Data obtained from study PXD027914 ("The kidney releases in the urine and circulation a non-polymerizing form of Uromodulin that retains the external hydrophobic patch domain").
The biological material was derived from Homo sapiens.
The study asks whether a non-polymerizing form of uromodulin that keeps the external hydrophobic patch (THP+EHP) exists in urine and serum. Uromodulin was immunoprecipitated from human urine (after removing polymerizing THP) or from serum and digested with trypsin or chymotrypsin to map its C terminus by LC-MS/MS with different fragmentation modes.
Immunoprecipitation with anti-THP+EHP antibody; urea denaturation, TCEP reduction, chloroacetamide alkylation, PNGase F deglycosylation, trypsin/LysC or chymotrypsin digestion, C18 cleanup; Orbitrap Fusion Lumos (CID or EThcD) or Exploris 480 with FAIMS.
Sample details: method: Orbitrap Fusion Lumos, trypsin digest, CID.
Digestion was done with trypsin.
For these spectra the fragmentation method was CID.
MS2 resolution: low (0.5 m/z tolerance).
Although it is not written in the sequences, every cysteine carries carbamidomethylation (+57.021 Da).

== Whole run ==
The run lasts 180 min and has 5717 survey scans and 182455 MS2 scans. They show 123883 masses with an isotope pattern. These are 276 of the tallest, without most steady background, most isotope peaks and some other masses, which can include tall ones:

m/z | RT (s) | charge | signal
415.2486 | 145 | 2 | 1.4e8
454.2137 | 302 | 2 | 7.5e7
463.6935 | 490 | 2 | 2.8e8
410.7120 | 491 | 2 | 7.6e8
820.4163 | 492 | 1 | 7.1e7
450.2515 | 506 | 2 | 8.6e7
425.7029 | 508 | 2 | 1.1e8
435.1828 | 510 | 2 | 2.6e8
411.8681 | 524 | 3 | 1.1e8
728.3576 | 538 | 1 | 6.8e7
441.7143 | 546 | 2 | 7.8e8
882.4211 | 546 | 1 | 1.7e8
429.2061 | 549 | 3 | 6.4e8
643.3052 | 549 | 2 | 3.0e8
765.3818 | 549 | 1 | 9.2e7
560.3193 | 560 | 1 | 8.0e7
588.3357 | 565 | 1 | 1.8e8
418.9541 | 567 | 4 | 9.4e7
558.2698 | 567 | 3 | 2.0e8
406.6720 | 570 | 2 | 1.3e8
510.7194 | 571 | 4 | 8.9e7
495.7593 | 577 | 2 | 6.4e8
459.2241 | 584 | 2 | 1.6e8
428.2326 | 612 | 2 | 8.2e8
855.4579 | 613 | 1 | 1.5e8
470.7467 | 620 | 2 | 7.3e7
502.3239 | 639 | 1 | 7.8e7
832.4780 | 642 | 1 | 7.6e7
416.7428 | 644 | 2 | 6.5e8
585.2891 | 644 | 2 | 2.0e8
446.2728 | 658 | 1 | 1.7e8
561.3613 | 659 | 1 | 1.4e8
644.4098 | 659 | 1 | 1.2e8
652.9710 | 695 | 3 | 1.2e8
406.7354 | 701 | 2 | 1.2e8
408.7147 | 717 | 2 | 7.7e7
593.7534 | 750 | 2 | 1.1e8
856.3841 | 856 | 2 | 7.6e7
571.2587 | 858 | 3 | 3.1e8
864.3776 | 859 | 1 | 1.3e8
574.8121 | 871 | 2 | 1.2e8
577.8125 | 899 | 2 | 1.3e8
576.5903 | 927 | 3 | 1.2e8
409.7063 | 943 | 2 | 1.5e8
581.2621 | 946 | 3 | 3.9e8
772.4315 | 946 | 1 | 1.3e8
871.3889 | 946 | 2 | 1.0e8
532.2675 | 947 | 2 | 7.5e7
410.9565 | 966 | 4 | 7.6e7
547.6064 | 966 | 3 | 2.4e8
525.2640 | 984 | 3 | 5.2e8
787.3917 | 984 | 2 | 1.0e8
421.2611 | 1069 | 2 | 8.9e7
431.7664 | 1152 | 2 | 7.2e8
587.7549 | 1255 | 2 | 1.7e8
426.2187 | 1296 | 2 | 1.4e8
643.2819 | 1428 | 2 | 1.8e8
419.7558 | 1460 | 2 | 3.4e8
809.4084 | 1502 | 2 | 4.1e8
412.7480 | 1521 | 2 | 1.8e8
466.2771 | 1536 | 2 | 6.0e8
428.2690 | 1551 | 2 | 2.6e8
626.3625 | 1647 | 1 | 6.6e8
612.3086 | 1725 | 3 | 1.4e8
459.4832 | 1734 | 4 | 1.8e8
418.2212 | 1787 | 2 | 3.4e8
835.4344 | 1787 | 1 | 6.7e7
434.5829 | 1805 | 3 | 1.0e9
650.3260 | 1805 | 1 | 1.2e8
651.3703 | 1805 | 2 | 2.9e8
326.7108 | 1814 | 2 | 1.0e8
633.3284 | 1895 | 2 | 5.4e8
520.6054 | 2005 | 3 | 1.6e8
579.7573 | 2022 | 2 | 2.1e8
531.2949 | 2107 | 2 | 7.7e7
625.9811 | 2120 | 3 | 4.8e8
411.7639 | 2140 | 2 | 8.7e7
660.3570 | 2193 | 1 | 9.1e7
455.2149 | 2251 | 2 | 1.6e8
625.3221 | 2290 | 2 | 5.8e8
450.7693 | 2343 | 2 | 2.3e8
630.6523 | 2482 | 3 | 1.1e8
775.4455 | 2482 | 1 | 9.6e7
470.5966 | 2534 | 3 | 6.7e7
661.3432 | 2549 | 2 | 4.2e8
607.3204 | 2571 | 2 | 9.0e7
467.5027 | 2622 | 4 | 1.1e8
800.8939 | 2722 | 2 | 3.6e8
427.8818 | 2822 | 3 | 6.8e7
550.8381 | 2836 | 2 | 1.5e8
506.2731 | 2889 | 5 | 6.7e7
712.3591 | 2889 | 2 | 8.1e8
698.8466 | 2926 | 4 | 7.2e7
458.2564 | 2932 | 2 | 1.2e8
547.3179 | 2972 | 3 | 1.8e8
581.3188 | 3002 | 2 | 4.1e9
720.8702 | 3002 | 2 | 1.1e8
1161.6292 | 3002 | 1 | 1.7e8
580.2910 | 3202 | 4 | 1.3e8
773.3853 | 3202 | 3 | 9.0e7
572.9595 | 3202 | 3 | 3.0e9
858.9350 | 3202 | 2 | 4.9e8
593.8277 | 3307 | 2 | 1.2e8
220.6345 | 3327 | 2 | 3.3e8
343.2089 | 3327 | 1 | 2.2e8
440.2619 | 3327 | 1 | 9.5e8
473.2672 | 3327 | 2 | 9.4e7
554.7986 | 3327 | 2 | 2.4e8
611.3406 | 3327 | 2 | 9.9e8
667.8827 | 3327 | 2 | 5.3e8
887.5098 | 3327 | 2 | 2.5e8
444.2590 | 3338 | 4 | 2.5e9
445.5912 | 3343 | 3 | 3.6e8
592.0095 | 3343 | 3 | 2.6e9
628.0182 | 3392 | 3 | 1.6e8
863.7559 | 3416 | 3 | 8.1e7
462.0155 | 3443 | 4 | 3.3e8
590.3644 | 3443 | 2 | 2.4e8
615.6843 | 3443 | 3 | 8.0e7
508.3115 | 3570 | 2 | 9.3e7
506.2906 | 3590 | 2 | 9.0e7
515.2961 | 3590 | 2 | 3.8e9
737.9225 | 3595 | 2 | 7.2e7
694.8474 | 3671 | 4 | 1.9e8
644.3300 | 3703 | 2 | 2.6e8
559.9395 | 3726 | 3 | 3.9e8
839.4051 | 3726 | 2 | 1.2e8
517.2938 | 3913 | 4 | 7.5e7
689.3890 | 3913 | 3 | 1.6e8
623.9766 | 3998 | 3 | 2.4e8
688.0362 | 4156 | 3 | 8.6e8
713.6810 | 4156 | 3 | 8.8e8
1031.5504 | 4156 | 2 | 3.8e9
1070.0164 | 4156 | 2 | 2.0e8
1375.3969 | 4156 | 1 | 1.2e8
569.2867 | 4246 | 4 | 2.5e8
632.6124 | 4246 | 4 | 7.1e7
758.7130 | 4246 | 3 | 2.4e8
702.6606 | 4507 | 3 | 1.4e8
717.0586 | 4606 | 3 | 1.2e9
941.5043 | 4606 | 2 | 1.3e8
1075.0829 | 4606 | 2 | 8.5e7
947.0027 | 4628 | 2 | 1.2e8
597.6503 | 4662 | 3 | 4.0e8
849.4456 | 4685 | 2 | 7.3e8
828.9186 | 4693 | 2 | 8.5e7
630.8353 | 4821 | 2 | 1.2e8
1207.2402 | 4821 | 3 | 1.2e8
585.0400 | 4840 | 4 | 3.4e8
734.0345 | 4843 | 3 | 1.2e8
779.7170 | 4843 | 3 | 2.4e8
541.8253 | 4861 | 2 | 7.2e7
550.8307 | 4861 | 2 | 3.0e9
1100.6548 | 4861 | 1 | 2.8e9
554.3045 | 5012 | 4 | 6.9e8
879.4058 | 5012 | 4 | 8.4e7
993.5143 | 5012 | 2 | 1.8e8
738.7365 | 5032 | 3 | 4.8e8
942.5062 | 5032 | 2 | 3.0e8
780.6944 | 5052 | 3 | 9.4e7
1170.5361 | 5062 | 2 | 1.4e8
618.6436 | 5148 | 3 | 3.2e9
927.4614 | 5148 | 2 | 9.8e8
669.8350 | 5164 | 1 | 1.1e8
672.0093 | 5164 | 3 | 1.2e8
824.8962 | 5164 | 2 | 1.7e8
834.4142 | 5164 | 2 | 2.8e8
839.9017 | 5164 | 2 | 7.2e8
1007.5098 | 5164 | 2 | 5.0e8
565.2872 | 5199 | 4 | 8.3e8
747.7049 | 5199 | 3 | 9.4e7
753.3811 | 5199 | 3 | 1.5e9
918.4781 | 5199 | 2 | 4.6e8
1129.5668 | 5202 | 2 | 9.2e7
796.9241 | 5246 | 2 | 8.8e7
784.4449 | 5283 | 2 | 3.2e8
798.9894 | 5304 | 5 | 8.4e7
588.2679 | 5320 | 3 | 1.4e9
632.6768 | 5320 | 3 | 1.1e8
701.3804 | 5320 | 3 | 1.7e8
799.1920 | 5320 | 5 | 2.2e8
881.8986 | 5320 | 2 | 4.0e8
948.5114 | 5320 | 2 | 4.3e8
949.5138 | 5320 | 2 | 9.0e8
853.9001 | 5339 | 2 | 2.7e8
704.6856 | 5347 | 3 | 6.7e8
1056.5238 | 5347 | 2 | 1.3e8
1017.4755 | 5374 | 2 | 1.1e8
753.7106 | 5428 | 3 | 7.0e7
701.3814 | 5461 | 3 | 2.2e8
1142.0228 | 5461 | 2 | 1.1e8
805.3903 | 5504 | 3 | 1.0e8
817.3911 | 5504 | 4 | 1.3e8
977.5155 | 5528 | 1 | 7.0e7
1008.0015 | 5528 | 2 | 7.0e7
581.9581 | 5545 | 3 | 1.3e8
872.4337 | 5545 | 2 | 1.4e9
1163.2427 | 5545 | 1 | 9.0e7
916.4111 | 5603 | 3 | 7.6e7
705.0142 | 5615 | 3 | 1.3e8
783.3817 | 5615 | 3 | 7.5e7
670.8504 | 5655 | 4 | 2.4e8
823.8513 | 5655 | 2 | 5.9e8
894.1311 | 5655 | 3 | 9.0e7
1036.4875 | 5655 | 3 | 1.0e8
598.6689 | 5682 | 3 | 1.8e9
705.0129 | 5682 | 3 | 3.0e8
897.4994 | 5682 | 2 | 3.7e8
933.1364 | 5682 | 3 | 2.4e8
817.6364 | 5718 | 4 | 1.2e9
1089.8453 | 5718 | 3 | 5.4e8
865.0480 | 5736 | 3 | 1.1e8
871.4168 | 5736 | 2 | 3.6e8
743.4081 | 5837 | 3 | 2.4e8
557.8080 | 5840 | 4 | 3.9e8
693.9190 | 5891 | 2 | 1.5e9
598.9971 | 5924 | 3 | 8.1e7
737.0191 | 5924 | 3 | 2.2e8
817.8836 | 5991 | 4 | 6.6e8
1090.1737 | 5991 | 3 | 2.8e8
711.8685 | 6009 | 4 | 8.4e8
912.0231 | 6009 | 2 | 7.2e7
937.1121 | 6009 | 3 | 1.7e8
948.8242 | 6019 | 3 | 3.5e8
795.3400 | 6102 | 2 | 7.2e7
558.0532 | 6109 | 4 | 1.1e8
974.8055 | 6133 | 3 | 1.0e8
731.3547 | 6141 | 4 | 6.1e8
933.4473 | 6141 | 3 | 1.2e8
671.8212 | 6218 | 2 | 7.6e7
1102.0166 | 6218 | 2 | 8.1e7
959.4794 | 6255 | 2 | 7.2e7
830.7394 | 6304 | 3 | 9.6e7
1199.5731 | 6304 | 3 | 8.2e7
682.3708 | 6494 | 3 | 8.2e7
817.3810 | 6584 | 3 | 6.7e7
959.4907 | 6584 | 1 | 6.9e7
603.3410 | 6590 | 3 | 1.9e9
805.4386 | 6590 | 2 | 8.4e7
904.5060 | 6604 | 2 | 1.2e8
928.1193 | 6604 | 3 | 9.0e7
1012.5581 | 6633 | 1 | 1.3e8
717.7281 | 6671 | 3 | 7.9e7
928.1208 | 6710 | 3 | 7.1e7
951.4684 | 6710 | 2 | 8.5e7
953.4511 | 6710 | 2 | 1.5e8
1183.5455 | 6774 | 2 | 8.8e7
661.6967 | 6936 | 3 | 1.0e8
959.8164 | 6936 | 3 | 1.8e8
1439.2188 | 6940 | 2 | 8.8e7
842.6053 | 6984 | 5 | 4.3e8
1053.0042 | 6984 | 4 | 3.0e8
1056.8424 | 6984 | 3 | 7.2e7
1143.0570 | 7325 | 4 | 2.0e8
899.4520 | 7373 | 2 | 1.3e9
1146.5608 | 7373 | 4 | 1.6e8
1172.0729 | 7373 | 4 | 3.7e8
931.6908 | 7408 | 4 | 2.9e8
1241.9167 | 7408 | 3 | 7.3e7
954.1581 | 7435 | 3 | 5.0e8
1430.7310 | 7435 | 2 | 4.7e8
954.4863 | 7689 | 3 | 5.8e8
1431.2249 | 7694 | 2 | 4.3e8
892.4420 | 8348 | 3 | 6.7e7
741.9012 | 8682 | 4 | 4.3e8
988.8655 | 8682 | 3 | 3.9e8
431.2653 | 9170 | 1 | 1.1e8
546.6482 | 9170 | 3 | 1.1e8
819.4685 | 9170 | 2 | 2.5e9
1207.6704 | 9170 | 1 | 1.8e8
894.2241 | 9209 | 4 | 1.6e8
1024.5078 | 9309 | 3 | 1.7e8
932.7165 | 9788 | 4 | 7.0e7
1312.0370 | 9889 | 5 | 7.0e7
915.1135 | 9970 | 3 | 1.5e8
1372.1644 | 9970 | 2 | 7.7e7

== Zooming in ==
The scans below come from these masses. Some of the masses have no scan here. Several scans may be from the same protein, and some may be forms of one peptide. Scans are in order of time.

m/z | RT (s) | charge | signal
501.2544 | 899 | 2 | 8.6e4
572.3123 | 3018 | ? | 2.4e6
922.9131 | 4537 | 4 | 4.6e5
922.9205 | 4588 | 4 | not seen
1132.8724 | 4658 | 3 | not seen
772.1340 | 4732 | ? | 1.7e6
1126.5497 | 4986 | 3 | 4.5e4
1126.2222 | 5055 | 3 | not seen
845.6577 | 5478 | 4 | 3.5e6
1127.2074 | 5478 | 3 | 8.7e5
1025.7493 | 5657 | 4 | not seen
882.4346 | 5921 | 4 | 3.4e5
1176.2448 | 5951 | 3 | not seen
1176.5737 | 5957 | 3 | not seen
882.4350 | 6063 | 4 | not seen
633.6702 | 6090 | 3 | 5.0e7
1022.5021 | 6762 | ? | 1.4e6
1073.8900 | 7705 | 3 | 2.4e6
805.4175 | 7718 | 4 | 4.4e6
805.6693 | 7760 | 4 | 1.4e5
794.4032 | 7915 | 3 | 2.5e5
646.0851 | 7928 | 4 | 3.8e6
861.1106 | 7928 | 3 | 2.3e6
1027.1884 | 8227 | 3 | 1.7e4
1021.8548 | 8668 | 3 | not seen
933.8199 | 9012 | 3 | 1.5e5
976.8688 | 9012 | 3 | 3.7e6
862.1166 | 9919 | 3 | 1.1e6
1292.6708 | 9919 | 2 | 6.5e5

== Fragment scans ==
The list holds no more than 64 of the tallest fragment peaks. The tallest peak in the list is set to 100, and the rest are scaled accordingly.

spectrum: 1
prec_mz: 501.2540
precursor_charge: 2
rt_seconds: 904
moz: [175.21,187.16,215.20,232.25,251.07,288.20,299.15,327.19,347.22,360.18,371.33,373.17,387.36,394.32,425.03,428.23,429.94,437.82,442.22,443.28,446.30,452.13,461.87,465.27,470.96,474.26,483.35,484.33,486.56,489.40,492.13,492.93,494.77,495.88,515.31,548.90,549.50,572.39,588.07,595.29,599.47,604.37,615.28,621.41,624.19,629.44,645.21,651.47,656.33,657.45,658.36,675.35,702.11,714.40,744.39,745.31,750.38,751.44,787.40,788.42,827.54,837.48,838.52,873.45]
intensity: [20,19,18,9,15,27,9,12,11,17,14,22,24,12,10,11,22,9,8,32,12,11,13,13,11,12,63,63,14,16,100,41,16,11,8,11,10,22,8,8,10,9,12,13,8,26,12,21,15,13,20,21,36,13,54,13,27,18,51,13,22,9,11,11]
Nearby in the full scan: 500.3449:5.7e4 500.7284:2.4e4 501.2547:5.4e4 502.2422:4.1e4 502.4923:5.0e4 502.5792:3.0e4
Best hit: GAEDGGQVLR
P(correct): 0.99
Alternative assignments: n/a
Protein: Alpha-2-macroglobulin (A2M, Q7SIH1, Bos taurus), a common contaminant
Ions assigned:
  175.21 y1
  288.20 y2
  373.17 b4
  387.36 y3
  492.13 parent-18^2+
  515.31 y4
  572.39 y5
  615.28 b7
  629.44 y6
  714.40 b8
  744.39 y7
  745.31 y7 13C
  827.54 b9
  873.45 y8

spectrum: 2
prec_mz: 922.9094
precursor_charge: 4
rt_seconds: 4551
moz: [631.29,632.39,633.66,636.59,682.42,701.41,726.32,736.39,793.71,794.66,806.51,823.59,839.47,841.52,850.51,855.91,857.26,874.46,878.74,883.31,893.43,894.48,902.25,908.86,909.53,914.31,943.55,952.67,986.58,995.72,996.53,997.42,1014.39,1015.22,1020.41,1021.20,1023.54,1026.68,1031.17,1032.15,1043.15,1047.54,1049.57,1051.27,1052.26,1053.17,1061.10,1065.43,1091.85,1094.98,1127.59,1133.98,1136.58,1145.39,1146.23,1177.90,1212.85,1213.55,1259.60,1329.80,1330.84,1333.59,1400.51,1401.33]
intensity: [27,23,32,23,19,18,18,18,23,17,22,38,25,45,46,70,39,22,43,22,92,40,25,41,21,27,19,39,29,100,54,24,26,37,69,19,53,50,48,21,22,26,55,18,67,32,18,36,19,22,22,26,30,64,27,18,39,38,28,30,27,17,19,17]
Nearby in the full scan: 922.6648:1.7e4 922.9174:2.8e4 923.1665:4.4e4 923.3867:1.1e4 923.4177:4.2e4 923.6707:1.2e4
Best hit: YKDHSPCYGYQWLSEEHQDAYHSAN(deam)LVFSR
P(correct): 0.70
Alternative assignments: YKDHSPCYGYQ(deam)WLSEEHQDAYHSANLVFSR (prob. 0.10); YKDHSPCYGYQWLSEEHQ(deam)DAYHSANLVFSR (prob. 0.05)
Protein: Alpha-2-macroglobulin (A2M, Q7SIH1, Bos taurus), a common contaminant
Ions assigned for the leading candidate:
  631.29 b5
  636.59 b10^2+
  736.39 y6
  823.59 y14^2+
  893.43 b14^2+
  952.67 y16^2+
  1020.41 y25^3+
  1051.27 b8
  1094.98 y27^3+
  1145.39 y19^2+
  1212.85 b19^2+
  1329.80 b21^2+

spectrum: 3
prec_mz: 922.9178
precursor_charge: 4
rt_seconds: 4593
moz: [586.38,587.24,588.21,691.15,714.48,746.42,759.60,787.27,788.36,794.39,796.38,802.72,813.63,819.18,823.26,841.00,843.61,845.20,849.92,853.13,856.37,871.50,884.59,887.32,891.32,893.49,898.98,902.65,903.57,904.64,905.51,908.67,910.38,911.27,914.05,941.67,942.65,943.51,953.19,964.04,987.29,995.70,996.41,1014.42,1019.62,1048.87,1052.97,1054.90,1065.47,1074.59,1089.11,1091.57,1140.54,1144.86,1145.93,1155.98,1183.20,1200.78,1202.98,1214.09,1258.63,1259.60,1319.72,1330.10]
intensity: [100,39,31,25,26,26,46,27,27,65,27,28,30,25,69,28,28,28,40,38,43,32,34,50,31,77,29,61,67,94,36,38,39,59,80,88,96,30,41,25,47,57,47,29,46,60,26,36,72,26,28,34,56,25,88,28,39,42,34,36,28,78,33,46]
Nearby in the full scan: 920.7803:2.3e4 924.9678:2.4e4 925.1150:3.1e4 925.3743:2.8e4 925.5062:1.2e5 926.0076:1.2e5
Best hit: YKDHSPCYGYQWLSEEHQDAYHSANLVFSR isolated at M+1
P(correct): 0.75
Alternative assignments: n/a
Protein: Alpha-2-macroglobulin (A2M, Q7SIH1, Bos taurus), a common contaminant, if the peptide is right
Ions assigned:
  788.36 y7-18
  849.92 b13^2+
  887.32 y15^2+
  893.49 y8
  995.70 y17^2+
  1144.86 y19^2+

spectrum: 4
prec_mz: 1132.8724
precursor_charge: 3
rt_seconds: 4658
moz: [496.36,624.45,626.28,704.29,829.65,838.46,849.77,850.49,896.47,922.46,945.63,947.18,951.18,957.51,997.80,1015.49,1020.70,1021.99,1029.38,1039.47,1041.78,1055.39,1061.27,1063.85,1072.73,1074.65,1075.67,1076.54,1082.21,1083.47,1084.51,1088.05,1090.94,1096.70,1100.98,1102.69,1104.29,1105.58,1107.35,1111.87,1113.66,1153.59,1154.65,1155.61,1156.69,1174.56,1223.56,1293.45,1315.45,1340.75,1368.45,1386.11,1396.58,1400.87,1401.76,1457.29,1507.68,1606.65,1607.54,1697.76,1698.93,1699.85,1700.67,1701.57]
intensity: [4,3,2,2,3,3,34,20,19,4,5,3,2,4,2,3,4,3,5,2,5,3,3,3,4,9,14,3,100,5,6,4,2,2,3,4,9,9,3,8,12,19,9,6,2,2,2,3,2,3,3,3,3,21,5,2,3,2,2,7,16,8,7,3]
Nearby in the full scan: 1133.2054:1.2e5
Best hit: SGTHTLPVEQ(deam)GDMQGHFSM(ox)SVPVESDIAPVAR
P(correct): 0.35
Alternative assignments: SGTHTLPVEQGDMQ(deam)GHFSM(ox)SVPVESDIAPVAR (prob. 0.25); SGTHTLPVEQGDM(ox)Q(deam)GHFSMSVPVESDIAPVAR (prob. 0.15)
Protein: Alpha-2-macroglobulin (A2M, Q7SIH1, Bos taurus), a common contaminant, if the peptide is right
Ions assigned for the leading candidate:
  496.36 y5-17
  626.28 y6
  922.46 b9
  957.51 y9
  1021.99 y19^2+
  1029.38 b19^2+
  1104.29 y31^3+
  1113.66 b21-18^2+
  1153.59 y11
  1154.65 y11 13C
  1223.56 b12
  1386.11 b26^2+
  1400.87 y26^2+
  1457.29 y27^2+
  1507.68 y28^2+

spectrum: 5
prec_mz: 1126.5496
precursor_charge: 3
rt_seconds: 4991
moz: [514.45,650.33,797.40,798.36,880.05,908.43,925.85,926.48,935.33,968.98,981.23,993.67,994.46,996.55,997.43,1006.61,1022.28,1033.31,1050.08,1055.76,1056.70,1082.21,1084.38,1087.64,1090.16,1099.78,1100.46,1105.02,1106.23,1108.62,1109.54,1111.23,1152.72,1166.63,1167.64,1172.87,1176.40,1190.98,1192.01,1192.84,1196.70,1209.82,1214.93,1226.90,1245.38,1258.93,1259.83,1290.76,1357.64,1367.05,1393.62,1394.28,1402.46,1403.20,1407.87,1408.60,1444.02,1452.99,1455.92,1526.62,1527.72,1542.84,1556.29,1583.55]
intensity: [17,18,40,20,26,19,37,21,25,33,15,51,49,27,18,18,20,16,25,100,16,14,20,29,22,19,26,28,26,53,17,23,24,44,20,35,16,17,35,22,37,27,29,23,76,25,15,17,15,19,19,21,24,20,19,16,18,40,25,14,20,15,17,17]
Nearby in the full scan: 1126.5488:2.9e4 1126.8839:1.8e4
Best hit: VIFITANEANHN(deam)SN(deam)TTTDEHGLAQFSITTTK
P(correct): 0.20
Alternative assignments: VIFITANEAN(deam)HNSN(deam)TTTDEHGLAQFSITTTK (prob. 0.15); VIFITANEANHN(deam)SNTTTDEHGLAQFSITTTK isolated at M+1 (prob. 0.15); VIFITANEAN(deam)HN(deam)SNTTTDEHGLAQFSITTTK (prob. 0.10)
Protein: Alpha-2-macroglobulin (A2M, Q7SIH1, Bos taurus), a common contaminant, if the peptide is right
Ions assigned for the leading candidate:
  650.33 y6
  797.40 y7
  798.36 y7 13C
  908.43 y8-17
  925.85 y17^2+
  996.55 y9
  997.43 y9 13C
  1084.38 y20^2+
  1166.63 y11
  1167.64 y11 13C
  1192.01 b22^2+
  1245.38 y23^2+
  1367.05 y25^2+
  1408.60 b26^2+
  1452.99 y27^2+
  1455.92 b27-18^2+
  1527.72 b14
  1583.55 y29^2+

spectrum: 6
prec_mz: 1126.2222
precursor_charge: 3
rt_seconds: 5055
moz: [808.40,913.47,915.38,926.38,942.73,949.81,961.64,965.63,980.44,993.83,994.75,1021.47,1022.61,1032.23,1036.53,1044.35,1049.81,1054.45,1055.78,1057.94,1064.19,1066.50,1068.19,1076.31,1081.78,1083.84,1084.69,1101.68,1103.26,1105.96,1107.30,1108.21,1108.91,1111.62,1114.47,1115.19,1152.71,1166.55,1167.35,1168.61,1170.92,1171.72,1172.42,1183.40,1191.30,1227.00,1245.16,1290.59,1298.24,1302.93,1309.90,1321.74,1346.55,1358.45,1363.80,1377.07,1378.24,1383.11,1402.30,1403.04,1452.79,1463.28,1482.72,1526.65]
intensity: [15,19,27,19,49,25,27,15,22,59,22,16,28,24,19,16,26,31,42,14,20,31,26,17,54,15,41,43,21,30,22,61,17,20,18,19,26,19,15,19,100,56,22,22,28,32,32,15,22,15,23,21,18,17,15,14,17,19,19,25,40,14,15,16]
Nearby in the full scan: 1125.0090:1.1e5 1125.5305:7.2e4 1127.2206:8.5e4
Best hit: VIFITANEANHNSN(deam)TTTDEHGLAQFSITTTK
P(correct): 0.40
Alternative assignments: VIFITANEANHN(deam)SNTTTDEHGLAQFSITTTK (prob. 0.25); VIFITANEAN(deam)HNSNTTTDEHGLAQFSITTTK (prob. 0.05)
Protein: Alpha-2-macroglobulin (A2M, Q7SIH1, Bos taurus), a common contaminant, if the peptide is right
Ions assigned for the leading candidate:
  915.38 b17^2+
  1055.78 y29^3+
  1105.96 b20^2+
  1152.71 y21^2+
  1166.55 y11
  1191.30 b22^2+
  1227.00 b23^2+
  1245.16 y23^2+
  1290.59 b24^2+
  1309.90 y24^2+
  1402.30 y26^2+
  1452.79 y27^2+
  1526.65 b14

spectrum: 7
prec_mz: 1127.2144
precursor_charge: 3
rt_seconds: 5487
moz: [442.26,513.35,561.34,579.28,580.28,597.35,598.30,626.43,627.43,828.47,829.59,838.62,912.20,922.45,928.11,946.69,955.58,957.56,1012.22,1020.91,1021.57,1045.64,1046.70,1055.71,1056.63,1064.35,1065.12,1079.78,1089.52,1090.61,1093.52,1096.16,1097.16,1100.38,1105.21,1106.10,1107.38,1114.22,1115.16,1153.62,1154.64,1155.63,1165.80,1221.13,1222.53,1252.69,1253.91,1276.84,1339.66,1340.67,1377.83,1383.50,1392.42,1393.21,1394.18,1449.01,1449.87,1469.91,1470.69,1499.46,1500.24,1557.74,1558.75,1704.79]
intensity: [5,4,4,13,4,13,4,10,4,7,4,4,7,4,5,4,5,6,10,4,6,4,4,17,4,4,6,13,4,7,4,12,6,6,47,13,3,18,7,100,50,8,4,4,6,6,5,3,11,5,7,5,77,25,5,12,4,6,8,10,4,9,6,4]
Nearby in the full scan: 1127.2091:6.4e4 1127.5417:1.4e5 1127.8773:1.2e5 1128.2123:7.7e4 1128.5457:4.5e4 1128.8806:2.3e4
Best hit: SGTHTLPVEQGDMQGHFSMSVPVESDIAPVAR
P(correct): 0.99
Alternative assignments: n/a
Protein: Alpha-2-macroglobulin (A2M, Q7SIH1, Bos taurus), a common contaminant
Ions assigned:
  442.26 y4
  513.35 y5
  579.28 b6-18
  580.28 b6-18 13C
  597.35 b6
  598.30 b6 13C
  626.43 y6
  627.43 y6 13C
  828.47 y8
  829.59 y8 13C
  838.62 b16^2+
  922.45 b9
  955.58 b18^2+
  957.56 y9
  1012.22 b19-18^2+
  1020.91 b19^2+
  1055.71 b20-18^2+
  1079.78 y20^2+
  1089.52 b11-18
  1090.61 b11-17
  1105.21 b21-18^2+
  1107.38 b11
  1114.22 b21^2+
  1153.62 y11
  1154.64 y11 13C
  1165.80 y22^2+
  1222.53 b12
  1252.69 y12
  1276.84 b24^2+
  1339.66 y13
  1340.67 y13 13C
  1377.83 b26^2+
  1392.42 y26^2+
  1449.01 y27^2+
  1469.91 b28^2+
  1470.69 y14
  1499.46 y28^2+
  1557.74 y15
  1558.75 y15 13C
  1704.79 y16

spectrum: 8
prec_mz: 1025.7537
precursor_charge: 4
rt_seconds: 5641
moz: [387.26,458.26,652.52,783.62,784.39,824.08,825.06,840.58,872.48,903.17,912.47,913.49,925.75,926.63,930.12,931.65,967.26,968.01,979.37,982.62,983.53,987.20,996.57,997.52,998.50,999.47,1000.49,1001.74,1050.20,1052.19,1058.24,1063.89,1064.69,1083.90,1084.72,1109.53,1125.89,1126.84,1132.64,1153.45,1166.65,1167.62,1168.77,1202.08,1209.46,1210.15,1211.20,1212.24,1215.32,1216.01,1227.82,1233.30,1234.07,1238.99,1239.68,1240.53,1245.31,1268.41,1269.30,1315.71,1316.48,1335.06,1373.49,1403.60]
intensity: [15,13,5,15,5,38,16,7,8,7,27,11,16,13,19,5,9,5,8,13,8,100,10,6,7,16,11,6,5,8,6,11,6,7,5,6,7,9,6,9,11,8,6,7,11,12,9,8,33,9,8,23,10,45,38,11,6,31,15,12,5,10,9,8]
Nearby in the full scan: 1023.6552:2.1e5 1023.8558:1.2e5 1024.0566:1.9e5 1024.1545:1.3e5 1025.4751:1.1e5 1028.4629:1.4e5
Best hit: GVPMPN(deam)KVIFITANEANHNSNTTTDEHGLAQFSITTTK
P(correct): 0.20
Alternative assignments: GVPMPNKVIFITANEAN(deam)HNSNTTTDEHGLAQFSITTTK (prob. 0.20); GVPMPNKVIFITANEANHNSN(deam)TTTDEHGLAQFSITTTK (prob. 0.15); GVPMPNKVIFITANEANHN(deam)SNTTTDEHGLAQFSITTTK (prob. 0.10)
Protein: Alpha-2-macroglobulin (A2M, Q7SIH1, Bos taurus), a common contaminant, if the peptide is right
Ions assigned for the leading candidate:
  652.52 y12^2+
  968.01 b18^2+
  996.57 y9
  997.52 y9 13C
  1109.53 y10
  1166.65 y11
  1167.62 y11 13C
  1209.46 y22^2+
  1239.68 y34^3+
  1268.41 b24-18^2+
  1315.71 y36^3+
  1335.06 b25^2+

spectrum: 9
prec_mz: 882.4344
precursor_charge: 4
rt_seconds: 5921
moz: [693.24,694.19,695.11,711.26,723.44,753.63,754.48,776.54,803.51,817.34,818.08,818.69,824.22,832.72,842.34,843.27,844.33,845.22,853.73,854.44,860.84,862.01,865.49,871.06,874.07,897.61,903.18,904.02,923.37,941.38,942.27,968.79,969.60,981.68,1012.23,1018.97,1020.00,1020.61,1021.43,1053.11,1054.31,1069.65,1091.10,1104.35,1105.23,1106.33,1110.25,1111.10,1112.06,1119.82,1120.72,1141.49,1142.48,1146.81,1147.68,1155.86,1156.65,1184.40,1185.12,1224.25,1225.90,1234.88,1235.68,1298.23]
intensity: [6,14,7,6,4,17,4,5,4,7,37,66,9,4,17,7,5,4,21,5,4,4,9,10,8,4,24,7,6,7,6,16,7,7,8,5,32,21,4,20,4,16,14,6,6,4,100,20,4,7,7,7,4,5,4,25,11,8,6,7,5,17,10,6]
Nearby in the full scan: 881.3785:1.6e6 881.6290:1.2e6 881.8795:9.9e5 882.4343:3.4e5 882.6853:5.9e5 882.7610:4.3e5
Best hit: unknown

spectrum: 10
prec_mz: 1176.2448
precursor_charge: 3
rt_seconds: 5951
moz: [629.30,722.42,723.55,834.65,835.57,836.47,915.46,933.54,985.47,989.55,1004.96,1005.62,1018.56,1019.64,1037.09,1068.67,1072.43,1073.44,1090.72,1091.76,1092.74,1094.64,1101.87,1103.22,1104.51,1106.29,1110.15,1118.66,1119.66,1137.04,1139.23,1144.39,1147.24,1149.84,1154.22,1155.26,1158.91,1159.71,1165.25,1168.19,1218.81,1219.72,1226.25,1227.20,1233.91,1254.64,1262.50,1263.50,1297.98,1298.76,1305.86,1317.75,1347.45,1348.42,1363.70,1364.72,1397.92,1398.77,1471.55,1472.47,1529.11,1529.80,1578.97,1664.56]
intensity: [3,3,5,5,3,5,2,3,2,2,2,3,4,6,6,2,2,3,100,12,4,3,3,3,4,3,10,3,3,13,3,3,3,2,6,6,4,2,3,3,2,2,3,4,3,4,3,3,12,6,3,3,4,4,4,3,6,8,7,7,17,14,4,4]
Best hit: SLGNVNFTVSAEAVESQ(deam)ELCGSEVPVVPEHGRK
P(correct): 0.30
Alternative assignments: SLGNVN(deam)FTVSAEAVESQELCGSEVPVVPEHGRK (prob. 0.20)
Protein: Alpha-2-macroglobulin (A2M, Q7SIH1, Bos taurus), a common contaminant, if the peptide is right
Ions assigned for the leading candidate:
  723.55 y6
  1018.56 y9
  1019.64 b10
  1090.72 b11
  1091.76 b11 13C
  1297.98 y24^2+
  1529.11 y28^2+

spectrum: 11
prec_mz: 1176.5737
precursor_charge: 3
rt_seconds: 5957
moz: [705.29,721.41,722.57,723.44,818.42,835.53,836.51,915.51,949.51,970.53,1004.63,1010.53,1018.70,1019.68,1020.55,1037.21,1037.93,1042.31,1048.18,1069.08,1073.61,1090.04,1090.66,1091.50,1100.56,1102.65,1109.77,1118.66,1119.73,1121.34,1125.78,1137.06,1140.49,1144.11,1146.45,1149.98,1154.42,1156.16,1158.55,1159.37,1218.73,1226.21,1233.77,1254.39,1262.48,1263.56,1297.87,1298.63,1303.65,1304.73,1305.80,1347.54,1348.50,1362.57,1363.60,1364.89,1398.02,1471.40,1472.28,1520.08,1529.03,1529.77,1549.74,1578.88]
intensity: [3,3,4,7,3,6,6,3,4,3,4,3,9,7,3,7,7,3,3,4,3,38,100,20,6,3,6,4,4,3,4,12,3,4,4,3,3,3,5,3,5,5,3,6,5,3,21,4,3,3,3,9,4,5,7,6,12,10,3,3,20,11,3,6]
Best hit: SLGNVN(deam)FTVSAEAVESQELCGSEVPVVPEHGRK isolated at M+1
P(correct): 0.75
Alternative assignments: SLGNVN(deam)FTVSAEAVESQ(deam)ELCGSEVPVVPEHGRK (prob. 0.10)
Protein: Alpha-2-macroglobulin (A2M, Q7SIH1, Bos taurus), a common contaminant
Ions assigned for the leading candidate:
  723.44 y6
  915.51 b9-18
  1004.63 y18^2+
  1018.70 y9
  1019.68 y9 13C
  1073.61 b11-18
  1090.66 y30^3+
  1118.66 y20^2+
  1218.73 y22^2+
  1254.39 y23^2+
  1297.87 y24^2+
  1347.54 y25^2+
  1398.02 y26^2+
  1471.40 y27^2+
  1529.03 y28^2+

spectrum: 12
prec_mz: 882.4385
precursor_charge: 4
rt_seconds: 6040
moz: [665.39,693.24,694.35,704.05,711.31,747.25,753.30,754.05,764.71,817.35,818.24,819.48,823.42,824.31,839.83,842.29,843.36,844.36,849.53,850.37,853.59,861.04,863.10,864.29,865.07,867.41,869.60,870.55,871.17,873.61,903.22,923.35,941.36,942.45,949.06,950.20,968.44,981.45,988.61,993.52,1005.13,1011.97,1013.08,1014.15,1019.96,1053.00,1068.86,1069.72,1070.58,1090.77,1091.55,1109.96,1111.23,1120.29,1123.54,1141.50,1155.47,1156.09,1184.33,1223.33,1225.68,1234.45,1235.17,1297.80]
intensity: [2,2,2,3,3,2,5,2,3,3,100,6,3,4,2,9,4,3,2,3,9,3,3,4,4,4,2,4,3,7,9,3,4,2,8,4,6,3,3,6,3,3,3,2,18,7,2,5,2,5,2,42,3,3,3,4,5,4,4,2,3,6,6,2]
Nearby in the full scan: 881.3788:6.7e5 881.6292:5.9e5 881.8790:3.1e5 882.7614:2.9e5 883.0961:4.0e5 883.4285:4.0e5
Best hit: unidentified

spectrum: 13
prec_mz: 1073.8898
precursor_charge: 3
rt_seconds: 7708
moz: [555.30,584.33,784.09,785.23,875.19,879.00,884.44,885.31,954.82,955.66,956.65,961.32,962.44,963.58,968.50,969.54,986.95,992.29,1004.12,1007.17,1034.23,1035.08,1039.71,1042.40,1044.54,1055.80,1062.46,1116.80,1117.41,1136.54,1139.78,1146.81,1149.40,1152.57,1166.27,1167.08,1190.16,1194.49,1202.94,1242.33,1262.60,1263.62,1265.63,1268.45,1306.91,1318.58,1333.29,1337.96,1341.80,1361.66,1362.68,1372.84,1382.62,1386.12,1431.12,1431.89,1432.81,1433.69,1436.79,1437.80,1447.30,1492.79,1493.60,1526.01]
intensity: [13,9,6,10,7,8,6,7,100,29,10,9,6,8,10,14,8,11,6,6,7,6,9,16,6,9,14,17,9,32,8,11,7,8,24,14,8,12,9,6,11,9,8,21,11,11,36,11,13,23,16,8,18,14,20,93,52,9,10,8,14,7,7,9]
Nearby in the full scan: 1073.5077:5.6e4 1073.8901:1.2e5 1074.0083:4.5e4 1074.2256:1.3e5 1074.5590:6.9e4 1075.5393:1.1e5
Best hit: APSAEVEMTAYVILAHVTAQ(deam)PAPNPEDLKR
P(correct): 0.90
Alternative assignments: n/a
Protein: Alpha-2-macroglobulin (A2M, Q7SIH1, Bos taurus), a common contaminant
Ions assigned:
  555.30 b6
  968.50 y8
  1039.71 y9
  1042.40 b20^2+
  1117.41 y20^2+
  1136.54 y10
  1152.57 y21^2+
  1166.27 b23-18^2+
  1265.63 y11
  1333.29 y24^2+
  1382.62 y25^2+
  1447.30 y26^2+

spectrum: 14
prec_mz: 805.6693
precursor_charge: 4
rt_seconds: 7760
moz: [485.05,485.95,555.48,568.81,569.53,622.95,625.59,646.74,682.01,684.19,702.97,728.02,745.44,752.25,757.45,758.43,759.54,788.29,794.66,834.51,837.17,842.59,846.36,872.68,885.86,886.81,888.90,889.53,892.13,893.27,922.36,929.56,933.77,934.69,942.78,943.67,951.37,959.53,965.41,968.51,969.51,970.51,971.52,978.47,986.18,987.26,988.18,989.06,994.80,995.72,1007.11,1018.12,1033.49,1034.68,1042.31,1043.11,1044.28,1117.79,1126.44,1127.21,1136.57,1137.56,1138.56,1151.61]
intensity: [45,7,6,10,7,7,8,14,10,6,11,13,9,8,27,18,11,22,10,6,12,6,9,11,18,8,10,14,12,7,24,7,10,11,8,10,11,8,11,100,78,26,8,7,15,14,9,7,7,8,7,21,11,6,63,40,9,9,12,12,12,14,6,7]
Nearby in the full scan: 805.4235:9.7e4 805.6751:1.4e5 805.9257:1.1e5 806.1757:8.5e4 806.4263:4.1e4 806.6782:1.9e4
Best hit: APSAEVEMTAYVILAHVTAQ(deam)PAPNPEDLKR
P(correct): 0.50
Alternative assignments: APSAEVEMTAYVILAHVTAQPAPNPEDLKR isolated at M+1 (prob. 0.20); APSAEVEMTAYVILAHVTAQPAPN(deam)PEDLKR (prob. 0.05)
Protein: Alpha-2-macroglobulin (A2M, Q7SIH1, Bos taurus), a common contaminant, if the peptide is right
Ions assigned for the leading candidate:
  485.05 y8^2+
  568.81 y10^2+
  684.19 b7
  757.45 y6
  842.59 b16^2+
  846.36 y23^3+
  892.13 b17^2+
  922.36 y25^3+
  929.56 y17^2+
  942.78 b18^2+
  965.41 y26^3+
  968.51 y8
  969.51 y8 13C
  986.18 y18^2+
  1018.12 y28^3+
  1042.31 b20^2+
  1126.44 b22^2+
  1136.57 y10

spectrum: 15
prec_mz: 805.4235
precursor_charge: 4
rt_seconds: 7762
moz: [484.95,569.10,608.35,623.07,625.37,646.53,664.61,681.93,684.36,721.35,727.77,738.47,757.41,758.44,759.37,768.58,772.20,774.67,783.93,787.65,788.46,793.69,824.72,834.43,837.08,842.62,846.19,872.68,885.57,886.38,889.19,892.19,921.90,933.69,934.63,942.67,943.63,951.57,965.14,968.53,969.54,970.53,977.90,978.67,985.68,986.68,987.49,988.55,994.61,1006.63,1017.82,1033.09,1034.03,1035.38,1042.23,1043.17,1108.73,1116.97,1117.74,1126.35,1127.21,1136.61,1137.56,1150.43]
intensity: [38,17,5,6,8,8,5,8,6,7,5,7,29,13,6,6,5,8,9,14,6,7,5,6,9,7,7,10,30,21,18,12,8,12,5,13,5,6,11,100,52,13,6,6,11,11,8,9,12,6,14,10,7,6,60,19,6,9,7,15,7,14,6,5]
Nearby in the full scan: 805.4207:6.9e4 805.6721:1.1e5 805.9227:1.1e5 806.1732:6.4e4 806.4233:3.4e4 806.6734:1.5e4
Against scan 13, this peptide measures about 0.98 Da lighter. Recurring here: scan 13's b20^2+, y8 and y10.
Best hit: APSAEVEMTAYVILAHVTAQPAPNPEDLKR
P(correct): 0.99
Alternative assignments: n/a
Protein: Alpha-2-macroglobulin (A2M, Q7SIH1, Bos taurus), a common contaminant
Ions assigned:
  484.95 y8^2+
  569.10 y10^2+
  684.36 b7
  757.41 y6
  758.44 y6 13C
  837.08 y15^2+
  842.62 b16^2+
  872.68 y16^2+
  889.19 y24^3+
  892.19 b17^2+
  933.69 b18-18^2+
  942.67 b18^2+
  965.14 y26^3+
  968.53 y8
  969.54 y8 13C
  985.68 y18^2+
  1017.82 y28^3+
  1033.09 b20-18^2+
  1042.23 b20^2+
  1116.97 y20^2+ or b22-18^2+
  1126.35 b22^2+
  1136.61 y10
  1137.56 y10 13C
  1150.43 b11

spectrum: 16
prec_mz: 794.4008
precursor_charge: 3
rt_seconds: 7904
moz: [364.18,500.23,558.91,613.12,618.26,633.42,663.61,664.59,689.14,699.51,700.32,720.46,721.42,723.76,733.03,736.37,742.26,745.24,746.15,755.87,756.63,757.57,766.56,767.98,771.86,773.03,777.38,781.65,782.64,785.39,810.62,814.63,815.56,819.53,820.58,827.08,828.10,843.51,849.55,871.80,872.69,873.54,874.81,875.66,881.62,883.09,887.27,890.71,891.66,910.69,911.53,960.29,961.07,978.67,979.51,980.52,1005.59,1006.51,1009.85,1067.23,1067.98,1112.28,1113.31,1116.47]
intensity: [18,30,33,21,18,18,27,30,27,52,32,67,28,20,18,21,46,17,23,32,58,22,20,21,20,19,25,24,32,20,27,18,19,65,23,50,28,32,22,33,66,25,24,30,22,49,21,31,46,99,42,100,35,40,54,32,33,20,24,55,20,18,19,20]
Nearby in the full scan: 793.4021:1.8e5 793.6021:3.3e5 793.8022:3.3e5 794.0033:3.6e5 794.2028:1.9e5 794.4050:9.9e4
Best hit: FTDVVAEKDLFHCVSFTLPR
P(correct): 0.99
Alternative assignments: n/a
Protein: Alpha-2-macroglobulin (A2M, Q7SIH1, Bos taurus), a common contaminant
Ions assigned:
  364.18 b3
  558.91 y9^2+
  633.42 y5 or b6
  689.14 y11^2+
  720.46 y6
  721.42 y6 13C
  810.62 y13^2+
  819.53 y7
  820.58 y7 13C
  910.69 y15^2+
  960.29 y16^2+
  979.51 y8
  980.52 y8 13C
  1005.59 b9
  1006.51 b9 13C
  1009.85 y17^2+
  1067.23 y18^2+
  1116.47 y9

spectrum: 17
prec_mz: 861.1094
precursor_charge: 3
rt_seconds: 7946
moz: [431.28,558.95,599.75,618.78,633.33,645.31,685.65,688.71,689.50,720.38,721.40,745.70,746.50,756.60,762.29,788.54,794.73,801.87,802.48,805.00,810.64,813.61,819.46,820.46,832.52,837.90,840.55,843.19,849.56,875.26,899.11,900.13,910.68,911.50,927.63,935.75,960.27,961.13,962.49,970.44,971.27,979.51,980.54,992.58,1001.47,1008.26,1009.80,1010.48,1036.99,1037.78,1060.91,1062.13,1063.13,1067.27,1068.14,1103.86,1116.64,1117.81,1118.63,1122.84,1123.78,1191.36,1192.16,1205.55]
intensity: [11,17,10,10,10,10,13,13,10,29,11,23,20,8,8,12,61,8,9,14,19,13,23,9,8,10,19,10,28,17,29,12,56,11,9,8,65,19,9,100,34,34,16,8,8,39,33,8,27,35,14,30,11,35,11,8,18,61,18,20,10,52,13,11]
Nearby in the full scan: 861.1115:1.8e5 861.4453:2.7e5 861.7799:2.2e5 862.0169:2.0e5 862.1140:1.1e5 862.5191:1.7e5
Compared with scan 16, this peptide measures about 200.13 Da heavier. The peaks in common include that scan's y9, y9^2+, y11^2+, y13^2+, y15^2+, y16^2+, y17^2+ and y18^2+. Shifted by that mass: that scan's b9 to 1205.55 (b11 here).
Best hit: SLFTDVVAEKDLFHCVSFTLPR
P(correct): 0.99
Alternative assignments: n/a
Protein: Alpha-2-macroglobulin (A2M, Q7SIH1, Bos taurus), a common contaminant
Ions assigned:
  431.28 b4-18
  558.95 y9^2+
  633.33 y5
  645.31 b6-18
  688.71 y11^2+
  720.38 y6
  721.40 y6 13C
  762.29 b7
  794.73 y20^3+
  810.64 y13^2+
  819.46 y7
  820.46 y7 13C
  832.52 y21^3+
  875.26 y14^2+
  910.68 y15^2+
  960.27 y16^2+
  962.49 b9
  979.51 y8
  980.54 y8 13C
  1009.80 y17^2+
  1067.27 y18^2+
  1116.64 y9
  1117.81 y19^2+
  1191.36 y20^2+
  1205.55 b11

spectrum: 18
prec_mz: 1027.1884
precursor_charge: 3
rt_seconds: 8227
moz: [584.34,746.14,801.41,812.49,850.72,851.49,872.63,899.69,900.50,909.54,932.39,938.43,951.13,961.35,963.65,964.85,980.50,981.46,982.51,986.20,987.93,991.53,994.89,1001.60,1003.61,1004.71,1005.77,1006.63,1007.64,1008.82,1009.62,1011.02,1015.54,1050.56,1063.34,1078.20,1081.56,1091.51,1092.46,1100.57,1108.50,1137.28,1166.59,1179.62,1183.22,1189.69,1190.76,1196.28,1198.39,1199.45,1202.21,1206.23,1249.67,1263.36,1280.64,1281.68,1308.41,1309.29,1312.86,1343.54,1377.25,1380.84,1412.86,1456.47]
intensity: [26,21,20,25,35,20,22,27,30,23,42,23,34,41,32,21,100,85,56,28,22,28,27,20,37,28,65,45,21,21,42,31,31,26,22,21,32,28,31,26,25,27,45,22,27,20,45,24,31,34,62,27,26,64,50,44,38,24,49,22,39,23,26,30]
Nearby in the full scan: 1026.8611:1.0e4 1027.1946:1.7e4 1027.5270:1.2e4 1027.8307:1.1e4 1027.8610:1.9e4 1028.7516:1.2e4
Best hit: no confident match

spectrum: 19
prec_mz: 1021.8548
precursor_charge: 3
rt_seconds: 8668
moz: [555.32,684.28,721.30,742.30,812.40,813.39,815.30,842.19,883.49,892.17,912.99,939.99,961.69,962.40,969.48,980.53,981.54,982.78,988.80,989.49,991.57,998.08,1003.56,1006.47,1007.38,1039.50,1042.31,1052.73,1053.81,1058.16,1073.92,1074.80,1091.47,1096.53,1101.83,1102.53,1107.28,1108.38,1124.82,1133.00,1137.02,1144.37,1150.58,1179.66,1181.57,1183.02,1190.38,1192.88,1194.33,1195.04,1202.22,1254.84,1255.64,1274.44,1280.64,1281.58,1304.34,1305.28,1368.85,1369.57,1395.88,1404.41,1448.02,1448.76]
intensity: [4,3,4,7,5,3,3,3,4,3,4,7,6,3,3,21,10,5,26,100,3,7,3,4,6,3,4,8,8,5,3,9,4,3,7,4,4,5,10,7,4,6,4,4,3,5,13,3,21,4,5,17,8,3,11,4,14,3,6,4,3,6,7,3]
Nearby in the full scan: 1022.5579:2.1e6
Best hit: APSAEVEMTAYVILAHVTAQPAPNPEDLK isolated at M+1
P(correct): 0.90
Alternative assignments: n/a
Protein: Alpha-2-macroglobulin (A2M, Q7SIH1, Bos taurus), a common contaminant
Ions assigned:
  555.32 b6
  684.28 b7
  812.40 y7
  813.39 y7 13C
  815.30 b8
  883.49 y8
  980.53 y9
  981.54 y9 13C
  1124.82 y21^2+
  1150.58 b11
  1179.66 y11
  1190.38 y22^2+
  1254.84 y23^2+
  1280.64 y12
  1281.58 y12 13C
  1304.34 y24^2+
  1368.85 y25^2+
  1404.41 y26^2+

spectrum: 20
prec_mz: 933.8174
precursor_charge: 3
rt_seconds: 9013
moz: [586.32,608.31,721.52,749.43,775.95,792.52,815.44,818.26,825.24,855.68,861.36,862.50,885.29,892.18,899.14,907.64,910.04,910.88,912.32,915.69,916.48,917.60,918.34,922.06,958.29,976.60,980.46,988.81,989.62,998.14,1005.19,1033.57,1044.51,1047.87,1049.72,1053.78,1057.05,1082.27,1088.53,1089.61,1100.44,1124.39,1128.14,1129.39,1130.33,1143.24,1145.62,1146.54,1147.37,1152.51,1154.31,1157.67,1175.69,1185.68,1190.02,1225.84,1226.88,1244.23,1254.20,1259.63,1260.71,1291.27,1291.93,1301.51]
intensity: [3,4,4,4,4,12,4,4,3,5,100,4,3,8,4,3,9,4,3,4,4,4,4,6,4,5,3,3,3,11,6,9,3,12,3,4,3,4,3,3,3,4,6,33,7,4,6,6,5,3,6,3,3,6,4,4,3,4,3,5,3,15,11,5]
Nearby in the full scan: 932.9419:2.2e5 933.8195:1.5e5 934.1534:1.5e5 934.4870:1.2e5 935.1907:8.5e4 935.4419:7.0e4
Best hit: FAPNIYVLDYLN(deam)ETQQLTAELKSK
P(correct): 0.40
Alternative assignments: FAPNIYVLDYLNETQ(deam)QLTAELKSK (prob. 0.20); FAPNIYVLDYLNETQQ(deam)LTAELKSK (prob. 0.20)
Protein: Alpha-2-macroglobulin (A2M, Q7SIH1, Bos taurus), a common contaminant, if the peptide is right
Ions assigned for the leading candidate:
  861.36 y22^3+
  892.18 b15^2+
  998.14 y17^2+
  1033.57 b9
  1047.87 y18^2+
  1129.39 y19^2+
  1145.62 y10
  1291.27 y22^2+

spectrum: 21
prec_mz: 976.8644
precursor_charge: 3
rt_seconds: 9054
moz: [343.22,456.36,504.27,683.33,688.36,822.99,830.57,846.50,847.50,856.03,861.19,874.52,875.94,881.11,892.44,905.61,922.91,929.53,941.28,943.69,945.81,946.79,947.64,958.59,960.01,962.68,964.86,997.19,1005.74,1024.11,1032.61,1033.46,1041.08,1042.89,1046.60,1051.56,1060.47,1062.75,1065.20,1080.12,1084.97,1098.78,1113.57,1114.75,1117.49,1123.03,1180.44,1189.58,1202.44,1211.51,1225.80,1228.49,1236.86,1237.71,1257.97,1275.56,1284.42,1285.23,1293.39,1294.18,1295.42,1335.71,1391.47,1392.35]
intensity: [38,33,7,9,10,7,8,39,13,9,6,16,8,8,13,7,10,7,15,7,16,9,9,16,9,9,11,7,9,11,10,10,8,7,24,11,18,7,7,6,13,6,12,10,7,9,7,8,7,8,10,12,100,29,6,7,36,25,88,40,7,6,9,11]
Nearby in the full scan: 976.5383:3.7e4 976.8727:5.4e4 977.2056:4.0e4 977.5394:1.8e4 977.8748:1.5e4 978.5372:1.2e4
Best hit: AVDQSVLLMRPEAELSAATVYNLLPVK isolated at M+1
P(correct): 0.85
Alternative assignments: n/a
Protein: Alpha-2-macroglobulin (A2M, Q7SIH1, Bos taurus), a common contaminant
Ions assigned:
  343.22 y3
  456.36 y4
  683.33 y6
  846.50 y7
  847.50 y7 13C
  929.53 a9
  1032.61 b20-18^2+
  1046.60 y9
  1051.56 y19^2+
  1113.57 b10
  1114.75 b10 13C
  1123.03 b21^2+
  1236.86 b23^2+
  1257.97 y23^2+
  1284.42 b24-18^2+
  1293.39 b24^2+
  1391.47 b26^2+

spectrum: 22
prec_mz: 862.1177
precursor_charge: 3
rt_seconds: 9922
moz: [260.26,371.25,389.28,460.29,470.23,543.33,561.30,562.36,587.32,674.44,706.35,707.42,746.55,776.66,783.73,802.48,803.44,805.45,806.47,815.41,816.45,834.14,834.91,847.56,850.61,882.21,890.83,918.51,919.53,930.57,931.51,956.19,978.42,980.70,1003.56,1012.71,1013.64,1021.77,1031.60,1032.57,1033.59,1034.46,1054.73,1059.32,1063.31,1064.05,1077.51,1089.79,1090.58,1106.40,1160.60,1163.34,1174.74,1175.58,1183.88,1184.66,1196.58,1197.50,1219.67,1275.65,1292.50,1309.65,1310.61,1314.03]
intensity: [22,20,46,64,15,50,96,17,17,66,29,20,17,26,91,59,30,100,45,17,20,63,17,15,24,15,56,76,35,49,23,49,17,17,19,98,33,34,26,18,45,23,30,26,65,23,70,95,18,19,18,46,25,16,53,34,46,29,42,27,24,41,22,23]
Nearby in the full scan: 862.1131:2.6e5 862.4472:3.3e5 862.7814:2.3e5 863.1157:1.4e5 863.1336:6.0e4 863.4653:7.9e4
Best hit: FAPNIYVLDYLN(deam)ETQQLTAELK
P(correct): 0.90
Alternative assignments: n/a
Protein: Alpha-2-macroglobulin (A2M, Q7SIH1, Bos taurus), a common contaminant
Ions assigned:
  260.26 y2
  371.25 y3-18
  389.28 y3
  460.29 y4
  543.33 b5
  561.30 y5
  562.36 y5 13C
  674.44 y6
  706.35 b6
  776.66 y13^2+
  802.48 y7
  803.44 y7 13C
  805.45 b7
  806.47 b7 13C
  834.14 y14^2+
  890.83 y15^2+
  918.51 b8
  919.53 b8 13C
  930.57 y8
  931.51 y8 13C
  956.19 b16^2+
  1003.56 b17-18^2+
  1012.71 b17^2+
  1021.77 y17^2+
  1031.60 y9
  1032.57 y9 13C
  1033.59 b9
  1034.46 b9 13C
  1063.31 b18^2+
  1089.79 b19-18^2+
  1160.60 y10
  1163.34 b20^2+
  1174.74 y20-18^2+
  1183.88 y20^2+
  1196.58 b10
  1197.50 b10 13C
  1275.65 y11
  1309.65 b11
  1310.61 b11 13C

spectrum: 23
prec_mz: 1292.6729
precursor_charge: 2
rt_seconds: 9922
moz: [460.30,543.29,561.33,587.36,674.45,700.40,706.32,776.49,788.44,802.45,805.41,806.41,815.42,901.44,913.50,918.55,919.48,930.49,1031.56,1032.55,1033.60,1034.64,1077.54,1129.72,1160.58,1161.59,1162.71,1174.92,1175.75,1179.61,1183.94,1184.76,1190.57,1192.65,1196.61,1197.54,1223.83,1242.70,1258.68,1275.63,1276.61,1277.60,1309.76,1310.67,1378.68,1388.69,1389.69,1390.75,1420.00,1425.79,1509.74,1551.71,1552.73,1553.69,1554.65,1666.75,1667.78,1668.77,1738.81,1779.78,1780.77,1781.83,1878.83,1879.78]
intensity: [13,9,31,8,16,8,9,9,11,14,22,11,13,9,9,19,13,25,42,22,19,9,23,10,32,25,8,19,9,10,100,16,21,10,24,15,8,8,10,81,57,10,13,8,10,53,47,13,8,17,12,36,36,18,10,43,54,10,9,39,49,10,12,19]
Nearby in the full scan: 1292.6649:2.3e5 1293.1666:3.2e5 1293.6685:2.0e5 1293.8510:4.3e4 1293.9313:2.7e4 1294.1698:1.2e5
The same neutral mass as scan 22, in a different charge state and at about the same time. The peaks in common include scan 22's y6, y7, y8, y9, y10, y11, y13^2+ and y20^2+.
Best hit: FAPNIYVLDYLN(deam)ETQQLTAELK
P(correct): 0.90
Alternative assignments: n/a
Protein: Alpha-2-macroglobulin (A2M, Q7SIH1, Bos taurus), a common contaminant
Ions assigned:
  460.30 y4
  543.29 b5
  561.33 y5
  674.45 y6
  706.32 b6
  776.49 y13^2+
  788.44 b7-17
  802.45 y7
  805.41 b7
  806.41 b7 13C
  901.44 b8-17
  913.50 y8-17
  918.55 b8
  919.48 b8 13C
  930.49 y8
  1031.56 y9
  1032.55 y9 13C
  1160.58 y10
  1161.59 y10 13C
  1179.61 b10-17
  1183.94 y20^2+
  1196.61 b10
  1197.54 b10 13C
  1275.63 y11
  1276.61 y11 13C
  1309.76 b11
  1310.67 b11 13C
  1388.69 y12
  1389.69 y12 13C
  1551.71 y13
  1552.73 y13 13C
  1666.75 y14
  1667.78 y14 13C
  1779.78 y15
  1780.77 y15 13C
  1878.83 y16

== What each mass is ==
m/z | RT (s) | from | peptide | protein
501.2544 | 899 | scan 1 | GAEDGGQVLR | A2M of Bos taurus, a contaminant
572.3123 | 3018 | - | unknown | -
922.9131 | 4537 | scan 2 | YKDHSPCYGYQWLSEEHQDAYHSAN(deam)LVFSR (site uncertain) | A2M of Bos taurus, a contaminant
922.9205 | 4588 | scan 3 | YKDHSPCYGYQWLSEEHQDAYHSANLVFSR isolated at M+1 (uncertain) | A2M of Bos taurus, a contaminant, if the peptide is right
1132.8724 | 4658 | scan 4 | SGTHTLPVEQ(deam)GDMQGHFSM(ox)SVPVESDIAPVAR (only a guess) | A2M of Bos taurus, a contaminant, if the peptide is right
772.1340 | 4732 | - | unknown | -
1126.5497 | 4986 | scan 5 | VIFITANEANHN(deam)SN(deam)TTTDEHGLAQFSITTTK (only a guess) | A2M of Bos taurus, a contaminant, if the peptide is right
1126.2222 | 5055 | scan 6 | VIFITANEANHNSN(deam)TTTDEHGLAQFSITTTK (only a guess) | A2M of Bos taurus, a contaminant, if the peptide is right
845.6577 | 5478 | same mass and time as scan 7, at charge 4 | SGTHTLPVEQGDMQGHFSMSVPVESDIAPVAR | A2M of Bos taurus, a contaminant
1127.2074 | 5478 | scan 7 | SGTHTLPVEQGDMQGHFSMSVPVESDIAPVAR | A2M of Bos taurus, a contaminant
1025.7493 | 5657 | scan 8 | GVPMPN(deam)KVIFITANEANHNSNTTTDEHGLAQFSITTTK (only a guess) | A2M of Bos taurus, a contaminant, if the peptide is right
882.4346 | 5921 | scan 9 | unknown | -
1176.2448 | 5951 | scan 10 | SLGNVNFTVSAEAVESQ(deam)ELCGSEVPVVPEHGRK (only a guess) | A2M of Bos taurus, a contaminant, if the peptide is right
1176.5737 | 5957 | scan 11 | SLGNVN(deam)FTVSAEAVESQELCGSEVPVVPEHGRK isolated at M+1 (uncertain) | A2M of Bos taurus, a contaminant
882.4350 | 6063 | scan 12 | unknown | -
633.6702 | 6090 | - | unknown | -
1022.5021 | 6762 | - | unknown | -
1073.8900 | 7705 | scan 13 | APSAEVEMTAYVILAHVTAQ(deam)PAPNPEDLKR | A2M of Bos taurus, a contaminant
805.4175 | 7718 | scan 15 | APSAEVEMTAYVILAHVTAQPAPNPEDLKR | A2M of Bos taurus, a contaminant
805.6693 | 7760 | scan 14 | APSAEVEMTAYVILAHVTAQ(deam)PAPNPEDLKR (only a guess) | A2M of Bos taurus, a contaminant, if the peptide is right
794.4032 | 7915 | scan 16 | FTDVVAEKDLFHCVSFTLPR | A2M of Bos taurus, a contaminant
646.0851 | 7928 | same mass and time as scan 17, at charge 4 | SLFTDVVAEKDLFHCVSFTLPR | A2M of Bos taurus, a contaminant
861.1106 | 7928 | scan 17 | SLFTDVVAEKDLFHCVSFTLPR | A2M of Bos taurus, a contaminant
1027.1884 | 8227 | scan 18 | unknown | -
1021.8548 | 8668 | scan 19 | APSAEVEMTAYVILAHVTAQPAPNPEDLK isolated at M+1 | A2M of Bos taurus, a contaminant
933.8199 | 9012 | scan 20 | FAPNIYVLDYLN(deam)ETQQLTAELKSK (only a guess) | A2M of Bos taurus, a contaminant, if the peptide is right
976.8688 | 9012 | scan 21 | AVDQSVLLMRPEAELSAATVYNLLPVK isolated at M+1 | A2M of Bos taurus, a contaminant
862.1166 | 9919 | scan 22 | FAPNIYVLDYLN(deam)ETQQLTAELK | A2M of Bos taurus, a contaminant
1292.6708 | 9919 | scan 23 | FAPNIYVLDYLN(deam)ETQQLTAELK | A2M of Bos taurus, a contaminant

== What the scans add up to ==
- Scans 1, 2, 7, 11, 13, 15, 16, 17, 19, 21, 22 and 23: 10 peptides of Alpha-2-macroglobulin (A2M, Q7SIH1, Bos taurus), a common contaminant. These scans cover residues 72-93, 425-454, 508-539, 599-625, 865-897, 931-940, 1017-1038 and 1238-1267 of its 1510 residues. Scans 3, 4, 5, 6, 8, 10, 14 and 20 may belong here too.